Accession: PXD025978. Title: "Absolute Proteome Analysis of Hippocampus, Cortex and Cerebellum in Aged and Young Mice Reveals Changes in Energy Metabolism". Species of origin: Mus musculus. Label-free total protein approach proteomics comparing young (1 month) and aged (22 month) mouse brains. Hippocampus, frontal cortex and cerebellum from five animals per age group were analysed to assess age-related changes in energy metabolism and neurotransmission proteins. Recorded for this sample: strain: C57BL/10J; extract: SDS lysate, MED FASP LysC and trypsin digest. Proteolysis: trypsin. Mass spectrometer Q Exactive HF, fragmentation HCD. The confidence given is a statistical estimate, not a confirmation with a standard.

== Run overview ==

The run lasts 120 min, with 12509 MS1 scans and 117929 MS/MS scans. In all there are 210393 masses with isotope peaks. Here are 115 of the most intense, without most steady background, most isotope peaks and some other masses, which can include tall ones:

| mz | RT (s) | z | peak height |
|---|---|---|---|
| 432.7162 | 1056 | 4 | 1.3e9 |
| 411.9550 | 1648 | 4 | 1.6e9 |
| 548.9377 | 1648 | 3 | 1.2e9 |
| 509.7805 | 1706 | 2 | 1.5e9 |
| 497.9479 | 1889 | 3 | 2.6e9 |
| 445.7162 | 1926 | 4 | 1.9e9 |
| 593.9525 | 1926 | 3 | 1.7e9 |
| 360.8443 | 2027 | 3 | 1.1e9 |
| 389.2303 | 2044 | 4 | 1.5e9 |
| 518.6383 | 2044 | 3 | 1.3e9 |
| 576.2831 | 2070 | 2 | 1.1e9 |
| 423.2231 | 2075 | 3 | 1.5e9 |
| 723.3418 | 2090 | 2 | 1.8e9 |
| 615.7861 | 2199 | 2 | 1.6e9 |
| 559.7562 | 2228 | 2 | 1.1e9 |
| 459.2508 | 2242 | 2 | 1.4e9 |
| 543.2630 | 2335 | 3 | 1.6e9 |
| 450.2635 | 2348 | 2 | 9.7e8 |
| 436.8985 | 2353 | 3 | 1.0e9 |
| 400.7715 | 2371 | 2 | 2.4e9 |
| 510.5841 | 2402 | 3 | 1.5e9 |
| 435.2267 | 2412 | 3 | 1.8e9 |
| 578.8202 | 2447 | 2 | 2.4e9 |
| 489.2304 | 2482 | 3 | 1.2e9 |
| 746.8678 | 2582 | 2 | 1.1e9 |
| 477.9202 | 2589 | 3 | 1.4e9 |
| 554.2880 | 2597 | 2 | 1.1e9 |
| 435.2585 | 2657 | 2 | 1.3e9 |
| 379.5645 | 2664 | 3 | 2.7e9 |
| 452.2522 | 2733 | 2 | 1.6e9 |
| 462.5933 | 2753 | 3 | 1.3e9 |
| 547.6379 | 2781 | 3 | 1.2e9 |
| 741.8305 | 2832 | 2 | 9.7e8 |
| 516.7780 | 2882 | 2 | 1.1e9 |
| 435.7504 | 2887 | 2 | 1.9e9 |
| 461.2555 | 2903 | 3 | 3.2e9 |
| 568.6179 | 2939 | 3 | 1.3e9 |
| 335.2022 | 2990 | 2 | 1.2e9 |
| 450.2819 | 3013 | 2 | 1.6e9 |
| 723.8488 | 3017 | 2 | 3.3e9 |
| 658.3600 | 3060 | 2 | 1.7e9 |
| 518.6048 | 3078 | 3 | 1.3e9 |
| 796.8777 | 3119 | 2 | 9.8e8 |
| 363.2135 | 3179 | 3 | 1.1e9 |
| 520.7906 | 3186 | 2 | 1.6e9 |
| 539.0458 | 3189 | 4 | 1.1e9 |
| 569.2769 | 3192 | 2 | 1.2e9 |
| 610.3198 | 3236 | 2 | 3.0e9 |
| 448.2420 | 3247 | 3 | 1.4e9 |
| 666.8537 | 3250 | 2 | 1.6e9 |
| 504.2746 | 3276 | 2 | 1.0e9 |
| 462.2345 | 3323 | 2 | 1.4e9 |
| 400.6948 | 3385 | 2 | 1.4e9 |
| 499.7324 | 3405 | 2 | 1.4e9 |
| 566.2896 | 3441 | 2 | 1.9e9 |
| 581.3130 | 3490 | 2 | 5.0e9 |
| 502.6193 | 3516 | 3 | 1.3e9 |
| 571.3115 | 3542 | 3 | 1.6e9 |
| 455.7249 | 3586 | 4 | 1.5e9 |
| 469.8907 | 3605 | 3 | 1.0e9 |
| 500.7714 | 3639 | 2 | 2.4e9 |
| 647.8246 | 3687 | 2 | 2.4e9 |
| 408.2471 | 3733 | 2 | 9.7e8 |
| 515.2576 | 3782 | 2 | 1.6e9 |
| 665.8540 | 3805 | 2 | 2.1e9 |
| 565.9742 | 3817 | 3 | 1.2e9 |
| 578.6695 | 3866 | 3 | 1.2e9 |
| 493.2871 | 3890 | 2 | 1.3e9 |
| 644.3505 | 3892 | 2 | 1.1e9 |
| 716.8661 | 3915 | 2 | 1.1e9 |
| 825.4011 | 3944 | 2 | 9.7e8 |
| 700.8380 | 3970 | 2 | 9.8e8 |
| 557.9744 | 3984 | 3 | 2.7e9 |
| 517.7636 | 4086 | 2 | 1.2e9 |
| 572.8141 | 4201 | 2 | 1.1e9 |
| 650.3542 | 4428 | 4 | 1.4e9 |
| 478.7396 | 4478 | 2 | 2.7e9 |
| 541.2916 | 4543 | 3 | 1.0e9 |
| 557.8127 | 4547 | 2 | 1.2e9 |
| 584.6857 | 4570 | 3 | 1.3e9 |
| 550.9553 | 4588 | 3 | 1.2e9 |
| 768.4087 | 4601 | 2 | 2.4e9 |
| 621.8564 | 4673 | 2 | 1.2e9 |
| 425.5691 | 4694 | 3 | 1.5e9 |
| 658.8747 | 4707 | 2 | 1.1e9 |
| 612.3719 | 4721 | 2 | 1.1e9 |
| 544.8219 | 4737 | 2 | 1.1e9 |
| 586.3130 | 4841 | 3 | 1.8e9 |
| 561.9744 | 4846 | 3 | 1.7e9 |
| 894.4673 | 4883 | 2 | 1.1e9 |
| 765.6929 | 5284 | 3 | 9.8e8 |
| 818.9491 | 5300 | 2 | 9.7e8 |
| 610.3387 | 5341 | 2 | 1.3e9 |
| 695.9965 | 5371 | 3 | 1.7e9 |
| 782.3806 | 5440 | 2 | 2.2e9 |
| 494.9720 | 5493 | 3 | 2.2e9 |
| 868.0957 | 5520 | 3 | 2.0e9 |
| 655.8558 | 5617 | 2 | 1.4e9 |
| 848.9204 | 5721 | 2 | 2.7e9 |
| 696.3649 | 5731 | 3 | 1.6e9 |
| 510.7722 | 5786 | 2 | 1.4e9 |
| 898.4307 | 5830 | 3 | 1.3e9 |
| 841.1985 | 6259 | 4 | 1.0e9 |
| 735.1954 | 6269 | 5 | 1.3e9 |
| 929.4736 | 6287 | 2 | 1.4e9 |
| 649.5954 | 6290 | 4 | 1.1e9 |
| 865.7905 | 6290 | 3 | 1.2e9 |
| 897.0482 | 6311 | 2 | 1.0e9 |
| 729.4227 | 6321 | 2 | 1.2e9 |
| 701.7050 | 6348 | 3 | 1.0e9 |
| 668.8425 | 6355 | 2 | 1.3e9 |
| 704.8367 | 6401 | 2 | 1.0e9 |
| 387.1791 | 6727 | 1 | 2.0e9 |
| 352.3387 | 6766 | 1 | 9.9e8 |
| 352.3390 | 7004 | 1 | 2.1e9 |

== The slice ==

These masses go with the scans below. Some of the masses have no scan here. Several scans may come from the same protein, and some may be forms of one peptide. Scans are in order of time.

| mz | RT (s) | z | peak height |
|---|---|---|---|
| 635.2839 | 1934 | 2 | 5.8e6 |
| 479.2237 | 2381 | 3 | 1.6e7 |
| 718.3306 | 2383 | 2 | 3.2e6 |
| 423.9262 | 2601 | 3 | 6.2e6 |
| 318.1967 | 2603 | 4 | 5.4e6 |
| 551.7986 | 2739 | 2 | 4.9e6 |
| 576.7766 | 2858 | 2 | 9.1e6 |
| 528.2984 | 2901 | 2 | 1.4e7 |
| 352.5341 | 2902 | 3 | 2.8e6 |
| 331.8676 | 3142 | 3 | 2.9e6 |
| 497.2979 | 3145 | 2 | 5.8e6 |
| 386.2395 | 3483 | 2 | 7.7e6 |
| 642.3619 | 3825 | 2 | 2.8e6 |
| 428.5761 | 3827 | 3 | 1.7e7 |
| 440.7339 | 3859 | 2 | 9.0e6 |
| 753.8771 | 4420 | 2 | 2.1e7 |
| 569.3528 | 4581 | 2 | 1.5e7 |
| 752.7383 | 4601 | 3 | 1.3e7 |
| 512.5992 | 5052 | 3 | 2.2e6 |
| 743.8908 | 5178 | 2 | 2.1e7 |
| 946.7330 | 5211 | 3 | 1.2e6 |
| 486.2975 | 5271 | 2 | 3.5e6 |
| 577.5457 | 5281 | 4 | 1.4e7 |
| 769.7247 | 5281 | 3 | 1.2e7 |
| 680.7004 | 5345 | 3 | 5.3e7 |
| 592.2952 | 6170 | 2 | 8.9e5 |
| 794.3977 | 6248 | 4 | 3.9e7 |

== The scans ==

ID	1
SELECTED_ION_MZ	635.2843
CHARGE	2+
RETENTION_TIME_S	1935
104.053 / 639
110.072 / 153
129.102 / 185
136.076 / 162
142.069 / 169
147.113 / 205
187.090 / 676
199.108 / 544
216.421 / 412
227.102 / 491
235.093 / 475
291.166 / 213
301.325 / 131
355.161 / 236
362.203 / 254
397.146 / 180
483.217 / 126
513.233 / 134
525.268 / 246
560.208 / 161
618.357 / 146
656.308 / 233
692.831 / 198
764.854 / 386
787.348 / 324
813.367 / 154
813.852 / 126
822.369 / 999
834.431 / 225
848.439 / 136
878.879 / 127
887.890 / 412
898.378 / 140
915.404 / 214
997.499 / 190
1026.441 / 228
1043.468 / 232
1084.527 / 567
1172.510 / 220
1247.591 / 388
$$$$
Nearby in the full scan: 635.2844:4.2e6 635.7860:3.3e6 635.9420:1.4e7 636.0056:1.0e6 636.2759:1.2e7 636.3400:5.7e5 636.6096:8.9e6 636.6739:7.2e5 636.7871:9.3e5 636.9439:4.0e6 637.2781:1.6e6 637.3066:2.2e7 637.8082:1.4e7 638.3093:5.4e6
Interpretation: PEQQMMYAGSK [0.99]
Source protein: Glia maturation factor beta (Gmfb, Q9CQI3) (or a close relative)
Matched peaks:
  147.113 y1
  291.166 y3
  362.203 y4
  525.268 y5
  656.308 y6
  787.348 y7
  915.404 y8
  1043.468 y9
  1172.510 y10
  227.102 b2
  355.161 b3
  483.217 b4
  129.102 y1-H2O
  898.378 y8-NH3
  1026.441 y9-NH3
  513.233 y9-H2O 2+
  199.108 a2
  104.053 Imm-M
  136.076 Imm-Y

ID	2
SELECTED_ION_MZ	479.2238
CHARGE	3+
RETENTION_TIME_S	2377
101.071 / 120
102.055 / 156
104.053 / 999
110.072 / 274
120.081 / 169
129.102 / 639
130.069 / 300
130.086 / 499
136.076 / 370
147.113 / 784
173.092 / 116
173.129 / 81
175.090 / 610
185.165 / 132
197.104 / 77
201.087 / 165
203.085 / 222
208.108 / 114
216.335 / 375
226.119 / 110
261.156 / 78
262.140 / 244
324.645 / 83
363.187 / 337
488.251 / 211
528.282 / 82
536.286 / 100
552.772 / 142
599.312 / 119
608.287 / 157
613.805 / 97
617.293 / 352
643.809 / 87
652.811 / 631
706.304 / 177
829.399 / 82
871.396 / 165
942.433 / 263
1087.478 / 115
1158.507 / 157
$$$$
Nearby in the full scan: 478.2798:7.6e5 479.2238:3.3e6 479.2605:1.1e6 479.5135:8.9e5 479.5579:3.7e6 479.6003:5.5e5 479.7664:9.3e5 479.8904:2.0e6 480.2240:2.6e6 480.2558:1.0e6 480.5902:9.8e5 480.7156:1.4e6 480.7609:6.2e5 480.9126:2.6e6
Interpretation: MAEELRPMDTDK [0.99]
Source protein: Protein O-GlcNAcase (Oga, Q9EQQ9)
Matched peaks:
  147.113 y1
  262.140 y2
  363.187 y3
  706.304 y6
  488.251 y8 2+
  552.772 y9 2+
  617.293 y10 2+
  652.811 y11 2+
  203.085 b2
  129.102 y1-H2O
  130.086 y1-NH3
  173.092 y3-H2O 2+
  608.287 y10-H2O 2+
  643.809 y11-H2O 2+
  175.090 a2
  201.087 internal AE
  102.055 Imm-E
  104.053 Imm-M

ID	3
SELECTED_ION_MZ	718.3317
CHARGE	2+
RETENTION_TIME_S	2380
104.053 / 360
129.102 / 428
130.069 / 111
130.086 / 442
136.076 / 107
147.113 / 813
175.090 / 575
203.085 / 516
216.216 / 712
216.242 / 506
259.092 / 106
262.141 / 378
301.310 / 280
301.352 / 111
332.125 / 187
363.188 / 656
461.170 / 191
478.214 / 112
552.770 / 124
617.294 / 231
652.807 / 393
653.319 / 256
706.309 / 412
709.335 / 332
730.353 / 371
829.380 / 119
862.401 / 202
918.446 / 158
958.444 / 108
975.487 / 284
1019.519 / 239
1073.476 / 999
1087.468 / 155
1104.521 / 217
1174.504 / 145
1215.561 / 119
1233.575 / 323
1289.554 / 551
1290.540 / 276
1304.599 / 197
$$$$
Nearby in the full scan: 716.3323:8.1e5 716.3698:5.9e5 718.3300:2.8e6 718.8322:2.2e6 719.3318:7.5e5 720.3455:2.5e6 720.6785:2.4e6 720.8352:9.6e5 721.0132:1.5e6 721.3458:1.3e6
Same neutral mass as scan 2, in a different charge state and at about the same time. Shared peaks include scan 2's b2, y1, y2, y3, y6, y9 2+, y10 2+ and y11 2+.
Interpretation: MAEELRPMDTDK [0.99]
Source protein: Protein O-GlcNAcase (Oga, Q9EQQ9)
Matched peaks:
  147.113 y1
  262.141 y2
  363.188 y3
  478.214 y4
  706.309 y6
  862.401 y7
  975.487 y8
  1104.521 y9
  552.770 y9 2+
  1233.575 y10
  617.294 y10 2+
  1304.599 y11
  652.807 y11 2+
  203.085 b2
  332.125 b3
  461.170 b4
  730.353 b6
  958.444 b8
  1073.476 b9
  1174.504 b10
  1289.554 b11
  129.102 y1-H2O
  130.086 y1-NH3
  1215.561 y10-H2O
  175.090 a2
  709.335 prec-H2O 2+
  259.092 internal EE
  104.053 Imm-M

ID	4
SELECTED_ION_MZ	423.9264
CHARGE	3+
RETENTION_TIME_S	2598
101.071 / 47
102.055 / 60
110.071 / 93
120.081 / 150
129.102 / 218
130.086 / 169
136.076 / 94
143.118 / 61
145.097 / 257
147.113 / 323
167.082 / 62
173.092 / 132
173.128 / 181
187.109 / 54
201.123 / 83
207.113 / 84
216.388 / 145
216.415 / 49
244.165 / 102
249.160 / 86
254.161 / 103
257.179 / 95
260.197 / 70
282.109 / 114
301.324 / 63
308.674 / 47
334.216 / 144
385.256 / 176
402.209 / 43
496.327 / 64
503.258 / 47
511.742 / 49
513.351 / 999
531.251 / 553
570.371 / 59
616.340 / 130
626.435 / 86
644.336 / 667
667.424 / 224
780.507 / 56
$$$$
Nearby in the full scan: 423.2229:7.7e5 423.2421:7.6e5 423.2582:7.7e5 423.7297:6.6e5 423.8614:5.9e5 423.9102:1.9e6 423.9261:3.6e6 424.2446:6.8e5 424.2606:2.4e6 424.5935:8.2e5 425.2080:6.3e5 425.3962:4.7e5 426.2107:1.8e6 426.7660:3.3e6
Interpretation: GRSTELIPRLK [0.99]
Source protein: Protein O-GlcNAcase (Oga, Q9EQQ9)
Matched peaks:
  147.113 y1
  260.197 y2
  513.351 y4
  257.179 y4 2+
  626.435 y5
  402.209 b4
  531.251 b5
  644.336 b6
  129.102 y1-H2O
  130.086 y1-NH3
  496.327 y4-NH3
  503.258 a5
  616.340 a6
  254.161 internal PR
  102.055 Imm-E

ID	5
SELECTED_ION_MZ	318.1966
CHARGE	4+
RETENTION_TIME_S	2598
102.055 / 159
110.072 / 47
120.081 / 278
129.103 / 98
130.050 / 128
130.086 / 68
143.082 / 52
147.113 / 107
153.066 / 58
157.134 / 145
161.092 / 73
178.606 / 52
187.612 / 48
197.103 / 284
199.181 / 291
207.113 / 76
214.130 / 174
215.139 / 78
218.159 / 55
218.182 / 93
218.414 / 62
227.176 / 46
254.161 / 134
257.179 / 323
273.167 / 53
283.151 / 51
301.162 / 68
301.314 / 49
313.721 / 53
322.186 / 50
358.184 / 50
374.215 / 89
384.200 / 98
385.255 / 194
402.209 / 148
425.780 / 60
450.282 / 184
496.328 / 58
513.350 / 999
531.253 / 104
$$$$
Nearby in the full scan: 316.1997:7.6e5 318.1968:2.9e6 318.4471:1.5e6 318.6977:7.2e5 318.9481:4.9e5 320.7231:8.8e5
The same neutral mass as scan 4, in a different charge state and at about the same time. Shared peaks include that scan's b4, b5, y1, y4 and y4 2+.
Interpretation: GRSTELIPRLK [0.99]
Source protein: Protein O-GlcNAcase (Oga, Q9EQQ9)
Matched peaks:
  147.113 y1
  513.350 y4
  257.179 y4 2+
  313.721 y5 2+
  214.130 b2
  301.162 b3
  402.209 b4
  531.253 b5
  129.103 y1-H2O
  130.086 y1-NH3
  496.328 y4-NH3
  425.780 y7-H2O 2+
  197.103 b2-NH3
  283.151 b3-H2O
  384.200 b4-H2O
  273.167 a3
  374.215 a4
  199.181 internal LI-CO
  227.176 internal LI
  254.161 internal PR
  102.055 Imm-E

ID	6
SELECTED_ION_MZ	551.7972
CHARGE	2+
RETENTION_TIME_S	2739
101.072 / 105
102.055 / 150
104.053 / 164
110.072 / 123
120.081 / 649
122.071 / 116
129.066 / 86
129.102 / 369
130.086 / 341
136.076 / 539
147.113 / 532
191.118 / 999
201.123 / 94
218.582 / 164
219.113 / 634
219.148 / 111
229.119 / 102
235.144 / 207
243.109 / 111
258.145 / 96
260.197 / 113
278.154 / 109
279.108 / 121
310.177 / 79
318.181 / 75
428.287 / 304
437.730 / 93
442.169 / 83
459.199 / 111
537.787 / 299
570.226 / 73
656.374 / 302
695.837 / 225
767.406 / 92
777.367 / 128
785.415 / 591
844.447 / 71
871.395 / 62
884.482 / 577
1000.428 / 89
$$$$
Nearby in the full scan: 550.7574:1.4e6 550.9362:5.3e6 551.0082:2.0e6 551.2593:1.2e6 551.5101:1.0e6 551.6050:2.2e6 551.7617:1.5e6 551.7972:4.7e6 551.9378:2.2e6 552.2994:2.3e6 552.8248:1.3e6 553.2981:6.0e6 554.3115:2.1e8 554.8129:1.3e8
Interpretation: AFVENNPAIK [0.99]
Source protein: Ankyrin repeat and IBR domain-containing protein 1 (Ankib1, Q6ZPS6)
Matched peaks:
  147.113 y1
  260.197 y2
  428.287 y4
  656.374 y6
  785.415 y7
  884.482 y8
  219.113 b2
  318.181 b3
  129.102 y1-H2O
  130.086 y1-NH3
  767.406 y7-H2O
  191.118 a2
  201.123 internal VE-CO
  229.119 internal VE
  102.055 Imm-E
  120.081 Imm-F

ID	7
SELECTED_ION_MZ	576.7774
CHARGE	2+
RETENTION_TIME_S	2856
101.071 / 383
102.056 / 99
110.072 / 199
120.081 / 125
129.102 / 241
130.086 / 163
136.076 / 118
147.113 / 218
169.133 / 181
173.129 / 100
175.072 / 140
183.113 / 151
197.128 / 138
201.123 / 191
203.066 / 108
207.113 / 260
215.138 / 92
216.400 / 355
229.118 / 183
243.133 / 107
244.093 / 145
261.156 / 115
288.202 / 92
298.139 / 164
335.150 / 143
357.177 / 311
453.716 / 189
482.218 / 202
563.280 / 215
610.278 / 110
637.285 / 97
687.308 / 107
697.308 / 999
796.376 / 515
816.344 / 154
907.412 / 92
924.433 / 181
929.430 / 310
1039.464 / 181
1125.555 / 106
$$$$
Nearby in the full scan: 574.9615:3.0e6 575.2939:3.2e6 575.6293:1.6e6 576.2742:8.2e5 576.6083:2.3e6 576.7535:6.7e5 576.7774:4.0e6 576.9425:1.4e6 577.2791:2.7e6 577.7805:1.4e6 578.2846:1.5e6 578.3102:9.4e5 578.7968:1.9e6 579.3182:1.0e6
Interpretation: LDQVSQFGCR [0.99]
Source protein: Protein O-GlcNAcase (Oga, Q9EQQ9)
Matched peaks:
  335.150 y3
  482.218 y4
  610.278 y5
  697.308 y6
  796.376 y7
  924.433 y8
  1039.464 y9
  229.118 b2
  357.177 b3
  907.412 y8-NH3
  453.716 y8-H2O 2+
  201.123 a2
  244.093 internal DQ
  101.071 Imm-Q
  120.081 Imm-F

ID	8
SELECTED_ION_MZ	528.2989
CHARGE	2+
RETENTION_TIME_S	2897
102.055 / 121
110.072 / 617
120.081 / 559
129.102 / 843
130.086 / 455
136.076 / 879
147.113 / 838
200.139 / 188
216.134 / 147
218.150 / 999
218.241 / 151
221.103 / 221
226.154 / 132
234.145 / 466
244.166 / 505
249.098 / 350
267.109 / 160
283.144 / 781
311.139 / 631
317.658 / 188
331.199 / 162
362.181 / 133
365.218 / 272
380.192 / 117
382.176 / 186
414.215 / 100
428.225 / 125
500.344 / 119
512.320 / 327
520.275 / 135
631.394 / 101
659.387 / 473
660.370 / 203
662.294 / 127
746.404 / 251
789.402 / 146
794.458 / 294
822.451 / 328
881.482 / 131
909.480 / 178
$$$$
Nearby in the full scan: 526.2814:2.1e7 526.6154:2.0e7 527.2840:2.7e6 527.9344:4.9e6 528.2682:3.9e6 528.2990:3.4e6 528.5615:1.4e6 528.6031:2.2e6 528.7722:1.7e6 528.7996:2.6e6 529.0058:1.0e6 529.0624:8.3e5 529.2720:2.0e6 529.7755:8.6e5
Interpretation: RILEFYSK [0.99]
Source protein: Protein O-GlcNAcase (Oga, Q9EQQ9)
Matched peaks:
  147.113 y1
  234.145 y2
  512.320 b4
  659.387 b5
  822.451 b6
  909.480 b7
  129.102 y1-H2O
  130.086 y1-NH3
  216.134 y2-H2O
  881.482 y7-H2O
  631.394 a5
  794.458 a6
  102.055 Imm-E
  120.081 Imm-F
  136.076 Imm-Y

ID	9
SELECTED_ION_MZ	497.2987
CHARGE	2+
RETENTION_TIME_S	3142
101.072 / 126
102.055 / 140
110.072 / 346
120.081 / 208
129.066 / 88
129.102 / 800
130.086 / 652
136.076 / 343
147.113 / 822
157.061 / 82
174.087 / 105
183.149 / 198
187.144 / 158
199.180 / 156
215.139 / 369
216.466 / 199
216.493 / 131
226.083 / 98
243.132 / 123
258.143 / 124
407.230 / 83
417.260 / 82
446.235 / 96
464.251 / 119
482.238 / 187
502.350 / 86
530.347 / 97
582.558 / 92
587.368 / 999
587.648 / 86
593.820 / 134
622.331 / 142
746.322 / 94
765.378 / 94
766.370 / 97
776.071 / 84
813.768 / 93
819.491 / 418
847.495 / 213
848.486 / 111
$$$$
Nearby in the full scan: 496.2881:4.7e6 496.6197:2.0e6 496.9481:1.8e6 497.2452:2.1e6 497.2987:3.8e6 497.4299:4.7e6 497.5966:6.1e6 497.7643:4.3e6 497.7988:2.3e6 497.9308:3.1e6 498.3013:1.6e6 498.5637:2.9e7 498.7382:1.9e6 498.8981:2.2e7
Interpretation: RLFLGPYK [0.98]
Source protein: Protein O-GlcNAcase (Oga, Q9EQQ9)
Matched peaks:
  147.113 y1
  407.230 y3
  464.251 y4
  417.260 b3
  530.347 b4
  587.368 b5
  129.102 y1-H2O
  130.086 y1-NH3
  502.350 a4
  120.081 Imm-F
  136.076 Imm-Y

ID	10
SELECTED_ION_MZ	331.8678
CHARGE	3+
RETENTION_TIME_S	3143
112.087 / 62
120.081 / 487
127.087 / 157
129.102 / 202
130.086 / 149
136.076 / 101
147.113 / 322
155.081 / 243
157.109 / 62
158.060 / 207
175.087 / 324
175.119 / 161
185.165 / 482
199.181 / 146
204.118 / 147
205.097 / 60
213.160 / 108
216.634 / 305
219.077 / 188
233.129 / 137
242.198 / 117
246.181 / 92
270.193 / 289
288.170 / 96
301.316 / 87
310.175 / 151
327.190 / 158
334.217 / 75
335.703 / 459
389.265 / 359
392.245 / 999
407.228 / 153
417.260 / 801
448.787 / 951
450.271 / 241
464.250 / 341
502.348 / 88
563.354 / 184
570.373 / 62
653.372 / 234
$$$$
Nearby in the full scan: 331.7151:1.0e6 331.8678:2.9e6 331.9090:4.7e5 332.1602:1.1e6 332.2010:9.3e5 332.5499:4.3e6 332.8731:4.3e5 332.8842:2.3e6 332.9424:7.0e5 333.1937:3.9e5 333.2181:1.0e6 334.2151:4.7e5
The same neutral mass as scan 9, at another charge and at about the same time. The peaks in common include scan 9's b3, y1, y3 and y4.
Interpretation: RLFLGPYK [0.99]
Source protein: Protein O-GlcNAcase (Oga, Q9EQQ9)
Matched peaks:
  147.113 y1
  310.175 y2
  407.228 y3
  204.118 y3 2+
  464.250 y4
  270.193 b2
  417.260 b3
  129.102 y1-H2O
  130.086 y1-NH3
  127.087 b2-NH3 2+
  242.198 a2
  389.265 a3
  112.087 Imm-R-NH3
  120.081 Imm-F
  136.076 Imm-Y

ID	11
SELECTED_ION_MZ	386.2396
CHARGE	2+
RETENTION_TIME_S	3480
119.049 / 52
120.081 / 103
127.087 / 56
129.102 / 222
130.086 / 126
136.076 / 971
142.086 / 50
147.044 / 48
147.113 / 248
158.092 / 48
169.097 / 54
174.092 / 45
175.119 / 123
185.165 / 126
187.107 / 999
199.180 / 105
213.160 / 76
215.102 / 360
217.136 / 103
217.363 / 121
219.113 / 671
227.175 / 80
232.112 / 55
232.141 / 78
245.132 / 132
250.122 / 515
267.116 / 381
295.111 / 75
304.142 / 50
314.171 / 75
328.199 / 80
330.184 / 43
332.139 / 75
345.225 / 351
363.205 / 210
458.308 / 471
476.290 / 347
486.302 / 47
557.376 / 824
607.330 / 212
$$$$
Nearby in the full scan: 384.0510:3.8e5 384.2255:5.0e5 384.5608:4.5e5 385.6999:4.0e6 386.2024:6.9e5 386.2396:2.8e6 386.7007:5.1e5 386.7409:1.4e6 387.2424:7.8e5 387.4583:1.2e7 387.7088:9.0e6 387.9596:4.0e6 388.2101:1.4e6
Interpretation: DVVILGR [0.99]
Source protein: Protein O-GlcNAcase (Oga, Q9EQQ9)
Matched peaks:
  175.119 y1
  232.141 y2
  345.225 y3
  458.308 y4
  557.376 y5
  215.102 b2
  314.171 b3
  158.092 y1-NH3
  328.199 y3-NH3
  187.107 a2

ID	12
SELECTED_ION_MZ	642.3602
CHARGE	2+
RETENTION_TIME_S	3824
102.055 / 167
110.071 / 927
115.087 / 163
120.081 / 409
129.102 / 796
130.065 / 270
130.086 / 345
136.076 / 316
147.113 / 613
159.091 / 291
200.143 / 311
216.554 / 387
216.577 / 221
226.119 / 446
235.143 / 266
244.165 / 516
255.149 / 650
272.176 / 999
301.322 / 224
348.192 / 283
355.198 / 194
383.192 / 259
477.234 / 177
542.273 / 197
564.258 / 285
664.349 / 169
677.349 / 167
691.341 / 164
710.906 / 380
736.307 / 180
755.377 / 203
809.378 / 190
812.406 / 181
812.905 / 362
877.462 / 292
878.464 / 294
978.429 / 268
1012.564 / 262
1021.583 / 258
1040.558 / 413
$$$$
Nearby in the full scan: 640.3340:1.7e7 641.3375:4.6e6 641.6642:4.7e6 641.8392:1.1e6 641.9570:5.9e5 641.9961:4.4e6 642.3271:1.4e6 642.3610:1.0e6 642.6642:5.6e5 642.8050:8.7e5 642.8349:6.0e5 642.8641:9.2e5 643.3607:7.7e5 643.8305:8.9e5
Interpretation: VYTIRPYFPK [0.90]
Source protein: Protein O-GlcNAcase (Oga, Q9EQQ9)
Matched peaks:
  147.113 y1
  244.165 y2
  1021.583 y8
  1040.558 b8
  129.102 y1-H2O
  130.086 y1-NH3
  235.143 a2
  1012.564 a8
  120.081 Imm-F
  136.076 Imm-Y
Probably mixed in: WLPQQNAAHSLLSTNDK, 3+, precursor 641.66. Ions: y4 477.234, y5 564.258, y6 677.349, y8 877.462

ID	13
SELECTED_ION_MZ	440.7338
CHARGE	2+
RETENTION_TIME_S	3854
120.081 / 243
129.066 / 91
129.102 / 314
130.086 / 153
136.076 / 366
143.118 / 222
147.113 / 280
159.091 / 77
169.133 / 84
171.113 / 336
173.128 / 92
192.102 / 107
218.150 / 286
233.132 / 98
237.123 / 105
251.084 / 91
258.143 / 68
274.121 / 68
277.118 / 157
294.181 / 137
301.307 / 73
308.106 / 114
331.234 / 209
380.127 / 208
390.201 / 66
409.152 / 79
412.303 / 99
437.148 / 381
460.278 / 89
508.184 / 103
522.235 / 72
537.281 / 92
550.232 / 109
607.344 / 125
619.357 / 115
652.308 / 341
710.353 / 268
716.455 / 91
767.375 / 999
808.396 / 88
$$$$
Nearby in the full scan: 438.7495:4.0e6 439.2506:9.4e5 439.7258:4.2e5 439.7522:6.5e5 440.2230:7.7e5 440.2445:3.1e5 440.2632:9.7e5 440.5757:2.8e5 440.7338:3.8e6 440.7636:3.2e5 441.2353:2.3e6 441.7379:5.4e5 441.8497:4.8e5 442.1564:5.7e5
Interpretation: LGCFEIAK [0.99]
Source protein: Protein O-GlcNAcase (Oga, Q9EQQ9)
Matched peaks:
  147.113 y1
  218.150 y2
  331.234 y3
  460.278 y4
  607.344 y5
  710.353 y6
  767.375 y7
  171.113 b2
  274.121 b3
  550.232 b5
  129.102 y1-H2O
  130.086 y1-NH3
  143.118 a2
  522.235 a5
  251.084 internal CF
  277.118 internal FE
  308.106 internal GCF
  380.127 internal CFE
  390.201 internal FEI
  437.148 internal GCFE
  120.081 Imm-F

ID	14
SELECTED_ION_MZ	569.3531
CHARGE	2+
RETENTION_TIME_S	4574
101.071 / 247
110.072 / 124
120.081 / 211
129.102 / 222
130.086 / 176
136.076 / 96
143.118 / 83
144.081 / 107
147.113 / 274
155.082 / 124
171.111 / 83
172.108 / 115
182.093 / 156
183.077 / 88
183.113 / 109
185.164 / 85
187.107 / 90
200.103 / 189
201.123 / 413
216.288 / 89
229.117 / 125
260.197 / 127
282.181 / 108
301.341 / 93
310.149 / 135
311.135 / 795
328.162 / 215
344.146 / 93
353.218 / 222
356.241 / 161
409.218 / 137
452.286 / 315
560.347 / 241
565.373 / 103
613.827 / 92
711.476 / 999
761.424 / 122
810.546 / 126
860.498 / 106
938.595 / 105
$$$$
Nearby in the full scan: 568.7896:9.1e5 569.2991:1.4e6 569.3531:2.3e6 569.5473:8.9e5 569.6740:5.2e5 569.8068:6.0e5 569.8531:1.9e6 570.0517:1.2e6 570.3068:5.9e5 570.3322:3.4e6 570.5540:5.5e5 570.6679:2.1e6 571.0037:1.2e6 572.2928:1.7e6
Interpretation: QAQVPLAAVIK [0.99]
Source protein: MKIAA0079 protein (Sec24c, Q80U83)
Matched peaks:
  147.113 y1
  260.197 y2
  711.476 y7
  356.241 y7 2+
  810.546 y8
  938.595 y9
  200.103 b2
  328.162 b3
  129.102 y1-H2O
  130.086 y1-NH3
  182.093 b2-H2O
  183.077 b2-NH3
  310.149 b3-H2O
  311.135 b3-NH3
  409.218 b4-H2O
  761.424 b8-H2O
  860.498 b9-H2O
  101.071 a1
  172.108 a2
  560.347 prec-H2O 2+
  143.118 internal AV-CO
  171.111 internal AV
  282.181 internal PLA
  353.218 internal PLAA
  452.286 internal PLAAV
  565.373 internal PLAAVI

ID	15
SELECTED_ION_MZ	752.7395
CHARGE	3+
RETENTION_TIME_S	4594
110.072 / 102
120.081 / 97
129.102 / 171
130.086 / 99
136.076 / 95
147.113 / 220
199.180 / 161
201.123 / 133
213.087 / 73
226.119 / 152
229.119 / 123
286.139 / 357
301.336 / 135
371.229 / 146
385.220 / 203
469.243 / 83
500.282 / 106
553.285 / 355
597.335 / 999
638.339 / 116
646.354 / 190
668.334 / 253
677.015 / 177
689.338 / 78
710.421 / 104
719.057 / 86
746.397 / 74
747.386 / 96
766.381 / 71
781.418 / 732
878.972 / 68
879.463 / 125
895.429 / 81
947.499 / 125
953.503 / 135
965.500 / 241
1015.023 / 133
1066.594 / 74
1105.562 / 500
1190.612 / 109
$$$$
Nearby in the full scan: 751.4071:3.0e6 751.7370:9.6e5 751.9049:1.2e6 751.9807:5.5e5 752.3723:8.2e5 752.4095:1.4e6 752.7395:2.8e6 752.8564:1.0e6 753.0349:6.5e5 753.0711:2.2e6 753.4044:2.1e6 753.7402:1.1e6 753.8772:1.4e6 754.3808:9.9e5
Interpretation: RLDPDAIPSPQLNELPPQQK [0.99]
Source protein: MKIAA0079 protein (Sec24c, Q80U83)
Matched peaks:
  147.113 y1
  500.282 y4
  597.335 y5
  710.421 y6
  953.503 y8
  1066.594 y9
  646.354 y11 2+
  385.220 b3
  668.334 b6
  781.418 b7
  965.500 b9
  1190.612 b11
  878.972 b16 2+
  129.102 y1-H2O
  130.086 y1-NH3
  879.463 y16-NH3 2+
  947.499 b9-H2O
  201.123 internal LD-CO
  213.087 internal DP
  226.119 internal PQ
  229.119 internal LD

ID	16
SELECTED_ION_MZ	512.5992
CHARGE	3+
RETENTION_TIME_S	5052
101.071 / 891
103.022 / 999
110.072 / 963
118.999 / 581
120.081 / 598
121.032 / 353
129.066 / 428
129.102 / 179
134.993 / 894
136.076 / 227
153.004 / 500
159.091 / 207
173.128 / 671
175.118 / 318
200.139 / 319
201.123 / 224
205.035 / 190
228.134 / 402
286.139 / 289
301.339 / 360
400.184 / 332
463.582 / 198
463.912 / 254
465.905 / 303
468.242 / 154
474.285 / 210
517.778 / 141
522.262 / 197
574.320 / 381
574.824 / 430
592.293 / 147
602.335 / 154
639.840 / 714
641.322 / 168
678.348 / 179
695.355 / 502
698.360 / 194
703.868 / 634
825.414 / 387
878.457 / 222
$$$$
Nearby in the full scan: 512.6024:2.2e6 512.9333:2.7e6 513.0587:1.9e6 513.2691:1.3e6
Interpretation: GAQMLREFQWLR as its M+1 isotope [0.85]; GAQ(+0.98)MLREFQWLR [0.05]
Source protein: Protein O-GlcNAcase (Oga, Q9EQQ9)
Matched peaks (best match):
  175.118 y1
  474.285 y3
  602.335 y4
  878.457 y6
  517.778 y7 2+
  574.320 y8 2+
  639.840 y9 2+
  703.868 y10 2+
  129.066 b2
  695.355 y10-NH3 2+
  522.262 b9-H2O 2+
  101.071 a2
  120.081 Imm-F
  159.091 Imm-W
  574.824 y8 2+ isotope

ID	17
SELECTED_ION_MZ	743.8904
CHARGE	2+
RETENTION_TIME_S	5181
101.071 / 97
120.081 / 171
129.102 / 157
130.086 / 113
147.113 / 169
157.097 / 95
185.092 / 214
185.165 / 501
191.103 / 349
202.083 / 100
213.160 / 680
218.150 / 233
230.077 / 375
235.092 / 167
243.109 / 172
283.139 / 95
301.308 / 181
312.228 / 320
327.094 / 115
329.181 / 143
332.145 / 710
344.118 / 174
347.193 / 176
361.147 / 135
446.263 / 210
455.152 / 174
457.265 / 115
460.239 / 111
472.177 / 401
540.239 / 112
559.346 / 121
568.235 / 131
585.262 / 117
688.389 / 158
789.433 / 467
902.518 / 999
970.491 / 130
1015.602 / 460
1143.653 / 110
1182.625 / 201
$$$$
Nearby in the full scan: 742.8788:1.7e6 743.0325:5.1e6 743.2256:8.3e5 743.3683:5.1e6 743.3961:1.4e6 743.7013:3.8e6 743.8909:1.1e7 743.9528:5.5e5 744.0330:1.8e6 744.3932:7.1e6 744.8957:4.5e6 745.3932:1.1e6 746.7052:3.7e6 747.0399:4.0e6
Interpretation: NDNQILTEIVEAK [0.99]
Source protein: Protein O-GlcNAcase (Oga, Q9EQQ9)
Matched peaks:
  147.113 y1
  218.150 y2
  347.193 y3
  446.263 y4
  559.346 y5
  688.389 y6
  789.433 y7
  902.518 y8
  1015.602 y9
  1143.653 y10
  230.077 b2
  344.118 b3
  472.177 b4
  585.262 b5
  129.102 y1-H2O
  130.086 y1-NH3
  329.181 y3-H2O
  327.094 b3-NH3
  455.152 b4-NH3
  568.235 b5-NH3
  202.083 a2
  185.165 internal IV-CO
  213.160 internal IV
  243.109 internal NQ
  457.265 internal ILTE
  101.071 Imm-Q

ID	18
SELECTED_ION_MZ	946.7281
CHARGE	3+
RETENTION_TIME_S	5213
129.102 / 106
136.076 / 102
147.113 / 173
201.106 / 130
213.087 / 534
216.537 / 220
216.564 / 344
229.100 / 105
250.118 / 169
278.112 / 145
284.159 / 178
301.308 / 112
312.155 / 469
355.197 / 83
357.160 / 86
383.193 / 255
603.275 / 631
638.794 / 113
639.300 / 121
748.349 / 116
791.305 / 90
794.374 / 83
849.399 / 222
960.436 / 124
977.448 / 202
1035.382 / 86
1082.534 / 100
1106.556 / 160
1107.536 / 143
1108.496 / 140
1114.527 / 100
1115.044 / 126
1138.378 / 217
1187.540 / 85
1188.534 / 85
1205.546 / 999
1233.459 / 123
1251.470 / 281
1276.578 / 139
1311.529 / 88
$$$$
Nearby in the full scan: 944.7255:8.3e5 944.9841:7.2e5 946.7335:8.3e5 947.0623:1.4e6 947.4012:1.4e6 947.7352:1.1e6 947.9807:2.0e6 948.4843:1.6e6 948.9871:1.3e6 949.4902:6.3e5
Interpretation: SPEMSMQEDCIPDVAPMQTDEQTQK [0.90]
Source protein: Protein O-GlcNAcase (Oga, Q9EQQ9)
Matched peaks:
  147.113 y1
  748.349 y6
  849.399 y7
  977.448 y8
  1108.496 y9
  1205.546 y10
  603.275 y10 2+
  1276.578 y11
  638.794 y11 2+
  794.374 y14 2+
  791.305 b7
  1035.382 b9
  1138.378 b10
  1251.470 b11
  129.102 y1-H2O
  960.436 y8-NH3
  1187.540 y10-H2O
  1188.534 y10-NH3
  1233.459 b11-H2O
  201.106 internal PM-CO
  213.087 internal PD
  229.100 internal PM
  312.155 internal PDV
  357.160 internal PMQ
  383.193 internal PDVA
  639.300 y11 2+ isotope

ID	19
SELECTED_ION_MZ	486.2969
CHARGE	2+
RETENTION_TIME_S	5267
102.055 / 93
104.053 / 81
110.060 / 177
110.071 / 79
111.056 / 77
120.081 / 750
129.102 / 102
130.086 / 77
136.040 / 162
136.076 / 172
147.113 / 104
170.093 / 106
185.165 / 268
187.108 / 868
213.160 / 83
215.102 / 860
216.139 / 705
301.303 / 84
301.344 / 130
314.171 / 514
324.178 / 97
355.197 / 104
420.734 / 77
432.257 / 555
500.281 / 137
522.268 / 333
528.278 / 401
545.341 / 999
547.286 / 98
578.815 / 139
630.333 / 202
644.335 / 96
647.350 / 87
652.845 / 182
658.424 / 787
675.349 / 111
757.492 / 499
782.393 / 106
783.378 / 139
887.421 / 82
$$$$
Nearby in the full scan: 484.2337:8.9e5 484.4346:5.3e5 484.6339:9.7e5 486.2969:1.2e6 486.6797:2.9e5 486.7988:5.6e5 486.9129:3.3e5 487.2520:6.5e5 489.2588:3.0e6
Relative to scan 11, the neutral mass is about 200.11 Da heavier. The peaks in common include scan 11's b2 and b3. Moved by the same mass: scan 11's y2 to 432.257 (y4 here), y3 to 545.341 (y5 here), y4 to 658.424 (y6 here), y5 to 757.492 (y7 here).
Interpretation: DVVILGRSL [0.98]
Source protein: Protein O-GlcNAcase (Oga, Q9EQQ9)
Matched peaks:
  432.257 y4
  545.341 y5
  658.424 y6
  757.492 y7
  215.102 b2
  314.171 b3
  187.108 a2
  185.165 internal VI-CO
  213.160 internal VI

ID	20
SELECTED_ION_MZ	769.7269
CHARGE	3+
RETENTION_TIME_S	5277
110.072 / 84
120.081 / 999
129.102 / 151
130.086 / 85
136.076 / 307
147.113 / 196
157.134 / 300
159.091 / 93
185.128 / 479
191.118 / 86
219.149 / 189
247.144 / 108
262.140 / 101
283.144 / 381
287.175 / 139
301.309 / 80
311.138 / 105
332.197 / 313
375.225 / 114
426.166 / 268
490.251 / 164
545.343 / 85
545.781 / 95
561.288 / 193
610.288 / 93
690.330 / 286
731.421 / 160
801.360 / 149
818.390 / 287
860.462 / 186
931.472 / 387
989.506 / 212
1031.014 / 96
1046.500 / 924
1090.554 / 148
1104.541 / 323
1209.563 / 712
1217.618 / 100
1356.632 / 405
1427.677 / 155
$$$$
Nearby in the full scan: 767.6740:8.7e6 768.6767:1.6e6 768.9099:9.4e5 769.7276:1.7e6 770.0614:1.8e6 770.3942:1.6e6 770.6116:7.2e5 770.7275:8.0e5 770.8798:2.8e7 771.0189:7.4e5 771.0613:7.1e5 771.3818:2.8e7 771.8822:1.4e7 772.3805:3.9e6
Interpretation: VFEIRNTEDLTEEWLREK [0.90]
Source protein: Glia maturation factor beta (Gmfb, Q9CQI3)
Matched peaks:
  147.113 y1
  545.343 y4
  731.421 y5
  1090.554 y8
  545.781 y8 2+
  1031.014 y16 2+
  247.144 b2
  860.462 b7
  989.506 b8
  1104.541 b9
  1217.618 b10
  129.102 y1-H2O
  130.086 y1-NH3
  219.149 a2
  120.081 Imm-F
  159.091 Imm-W

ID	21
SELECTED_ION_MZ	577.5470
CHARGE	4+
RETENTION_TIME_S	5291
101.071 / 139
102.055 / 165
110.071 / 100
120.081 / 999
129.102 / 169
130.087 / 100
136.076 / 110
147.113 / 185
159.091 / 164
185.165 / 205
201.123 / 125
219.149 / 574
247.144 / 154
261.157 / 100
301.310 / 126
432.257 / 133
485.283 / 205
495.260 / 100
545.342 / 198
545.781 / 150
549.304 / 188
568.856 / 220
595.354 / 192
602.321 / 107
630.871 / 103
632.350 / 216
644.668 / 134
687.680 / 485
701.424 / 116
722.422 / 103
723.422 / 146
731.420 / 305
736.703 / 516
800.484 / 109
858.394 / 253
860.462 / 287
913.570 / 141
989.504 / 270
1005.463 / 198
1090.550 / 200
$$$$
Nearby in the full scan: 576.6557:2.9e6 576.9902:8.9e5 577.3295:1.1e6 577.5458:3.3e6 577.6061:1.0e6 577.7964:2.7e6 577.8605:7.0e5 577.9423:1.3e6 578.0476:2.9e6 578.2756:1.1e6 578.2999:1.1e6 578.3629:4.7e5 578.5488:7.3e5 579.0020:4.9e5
The same neutral mass as scan 20, in a different charge state and at about the same time. Shared peaks include scan 20's b2, b7, b8, y1, y4, y5, y8 and y8 2+.
Interpretation: VFEIRNTEDLTEEWLREK [0.99]
Source protein: Glia maturation factor beta (Gmfb, Q9CQI3)
Matched peaks:
  147.113 y1
  432.257 y3
  545.342 y4
  731.420 y5
  1090.550 y8
  545.781 y8 2+
  602.321 y9 2+
  644.668 y15 3+
  687.680 y16 3+
  736.703 y17 3+
  247.144 b2
  860.462 b7
  989.504 b8
  495.260 b8 2+
  129.102 y1-H2O
  130.087 y1-NH3
  219.149 a2
  485.283 internal IRNT
  102.055 Imm-E
  120.081 Imm-F
  159.091 Imm-W

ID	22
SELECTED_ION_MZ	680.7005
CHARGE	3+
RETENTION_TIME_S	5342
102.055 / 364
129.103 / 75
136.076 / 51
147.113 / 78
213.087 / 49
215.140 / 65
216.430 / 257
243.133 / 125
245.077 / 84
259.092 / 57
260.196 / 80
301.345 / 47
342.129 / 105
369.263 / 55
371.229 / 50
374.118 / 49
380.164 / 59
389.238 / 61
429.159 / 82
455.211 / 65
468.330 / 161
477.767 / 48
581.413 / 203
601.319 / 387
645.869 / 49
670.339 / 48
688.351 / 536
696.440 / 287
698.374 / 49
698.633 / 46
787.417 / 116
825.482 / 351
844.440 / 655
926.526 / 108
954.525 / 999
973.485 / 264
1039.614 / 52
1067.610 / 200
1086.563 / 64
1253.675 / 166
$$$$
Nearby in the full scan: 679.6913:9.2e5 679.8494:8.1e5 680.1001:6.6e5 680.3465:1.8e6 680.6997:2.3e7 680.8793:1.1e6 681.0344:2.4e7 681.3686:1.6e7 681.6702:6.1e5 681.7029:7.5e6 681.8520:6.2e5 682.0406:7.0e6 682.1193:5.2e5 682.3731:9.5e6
Interpretation: RLVVLDEELEGVSPDELK [0.99]
Source protein: Glia maturation factor beta (Gmfb, Q9CQI3)
Matched peaks:
  147.113 y1
  260.196 y2
  389.238 y3
  601.319 y5
  688.351 y6
  787.417 y7
  844.440 y8
  973.485 y9
  1086.563 y10
  369.263 b3
  468.330 b4
  581.413 b5
  696.440 b6
  825.482 b7
  954.525 b8
  477.767 b8 2+
  1067.610 b9
  1253.675 b11
  129.103 y1-H2O
  371.229 y3-H2O
  670.339 y6-H2O
  926.526 a8
  1039.614 a9
  213.087 internal PD
  215.140 internal EL-CO
  243.133 internal EL
  245.077 internal DE
  259.092 internal EE
  342.129 internal PDE
  374.118 internal DEE
  429.159 internal SPDE
  455.211 internal PDEL
  102.055 Imm-E

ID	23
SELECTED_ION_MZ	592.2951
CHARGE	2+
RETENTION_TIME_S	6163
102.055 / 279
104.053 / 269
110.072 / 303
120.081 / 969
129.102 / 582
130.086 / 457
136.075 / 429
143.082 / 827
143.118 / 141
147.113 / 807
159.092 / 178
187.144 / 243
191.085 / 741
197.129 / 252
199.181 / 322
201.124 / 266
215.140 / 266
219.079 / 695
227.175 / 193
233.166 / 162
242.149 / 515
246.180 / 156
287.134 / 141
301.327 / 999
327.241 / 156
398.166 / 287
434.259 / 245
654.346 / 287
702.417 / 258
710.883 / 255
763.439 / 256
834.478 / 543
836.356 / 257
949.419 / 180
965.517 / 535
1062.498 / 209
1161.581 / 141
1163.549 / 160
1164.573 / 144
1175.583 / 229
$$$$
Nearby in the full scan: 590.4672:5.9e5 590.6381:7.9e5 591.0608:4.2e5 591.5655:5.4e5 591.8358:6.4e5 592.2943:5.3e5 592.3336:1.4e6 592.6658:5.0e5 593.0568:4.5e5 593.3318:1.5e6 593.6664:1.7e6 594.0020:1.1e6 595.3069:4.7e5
Interpretation: SMMACLLSSLK [0.99]
Source protein: Protein O-GlcNAcase (Oga, Q9EQQ9)
Matched peaks:
  147.113 y1
  434.259 y4
  763.439 y7
  834.478 y8
  965.517 y9
  219.079 b2
  129.102 y1-H2O
  130.086 y1-NH3
  191.085 a2
  104.053 Imm-M

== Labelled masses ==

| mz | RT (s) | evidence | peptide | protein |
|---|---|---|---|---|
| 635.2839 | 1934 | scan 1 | PEQQMMYAGSK | Gmfb (or a close relative) |
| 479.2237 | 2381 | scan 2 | MAEELRPMDTDK | Oga |
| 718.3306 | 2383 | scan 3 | MAEELRPMDTDK | Oga |
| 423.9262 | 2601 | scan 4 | GRSTELIPRLK | Oga |
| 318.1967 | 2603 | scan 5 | GRSTELIPRLK | Oga |
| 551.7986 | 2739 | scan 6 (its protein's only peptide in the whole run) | AFVENNPAIK | Ankib1 (rests on one peptide) |
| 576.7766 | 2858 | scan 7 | LDQVSQFGCR | Oga |
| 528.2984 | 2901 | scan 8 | RILEFYSK | Oga |
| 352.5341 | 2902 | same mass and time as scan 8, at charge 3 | RILEFYSK | Oga |
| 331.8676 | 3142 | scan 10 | RLFLGPYK | Oga |
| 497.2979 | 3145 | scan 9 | RLFLGPYK | Oga |
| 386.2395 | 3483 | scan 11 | DVVILGR | Oga |
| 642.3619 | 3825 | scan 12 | VYTIRPYFPK | Oga |
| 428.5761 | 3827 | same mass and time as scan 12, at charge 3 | VYTIRPYFPK | Oga |
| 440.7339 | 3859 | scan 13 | LGCFEIAK | Oga |
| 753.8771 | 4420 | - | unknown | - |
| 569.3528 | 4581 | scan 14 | QAQVPLAAVIK | Sec24c |
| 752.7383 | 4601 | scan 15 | RLDPDAIPSPQLNELPPQQK | Sec24c |
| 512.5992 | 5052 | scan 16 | GAQMLREFQWLR as its M+1 isotope | Oga |
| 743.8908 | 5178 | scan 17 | NDNQILTEIVEAK | Oga |
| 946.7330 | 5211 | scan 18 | SPEMSMQEDCIPDVAPMQTDEQTQK | Oga |
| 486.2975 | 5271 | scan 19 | DVVILGRSL | Oga |
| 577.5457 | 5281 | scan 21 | VFEIRNTEDLTEEWLREK | Gmfb |
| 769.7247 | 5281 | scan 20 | VFEIRNTEDLTEEWLREK | Gmfb |
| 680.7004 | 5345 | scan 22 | RLVVLDEELEGVSPDELK | Gmfb |
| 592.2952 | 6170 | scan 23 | SMMACLLSSLK | Oga |
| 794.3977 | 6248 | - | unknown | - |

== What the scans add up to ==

- Scans 1, 20, 21 and 22: 3 peptides of Glia maturation factor beta (Gmfb, Q9CQI3). These scans cover residues 41-58, 98-108 and 120-137 of its 142 residues. 1 of the peptides could also come from a close relative.
- Scans 2, 3, 4, 5, 7, 8, 9, 10, 11, 12, 13, 16, 17, 18, 19 and 23: 13 peptides of Protein O-GlcNAcase (Oga, Q9EQQ9). These scans cover residues 158-167, 290-308, 479-503, 511-535, 575-586, 714-723, 859-869, 886-901 and 908-916 of its 916 residues.
- Scans 14 and 15: 2 peptides of MKIAA0079 protein (Sec24c, Q80U83). These scans cover residues 231-250 and 324-334 of its 1028 residues.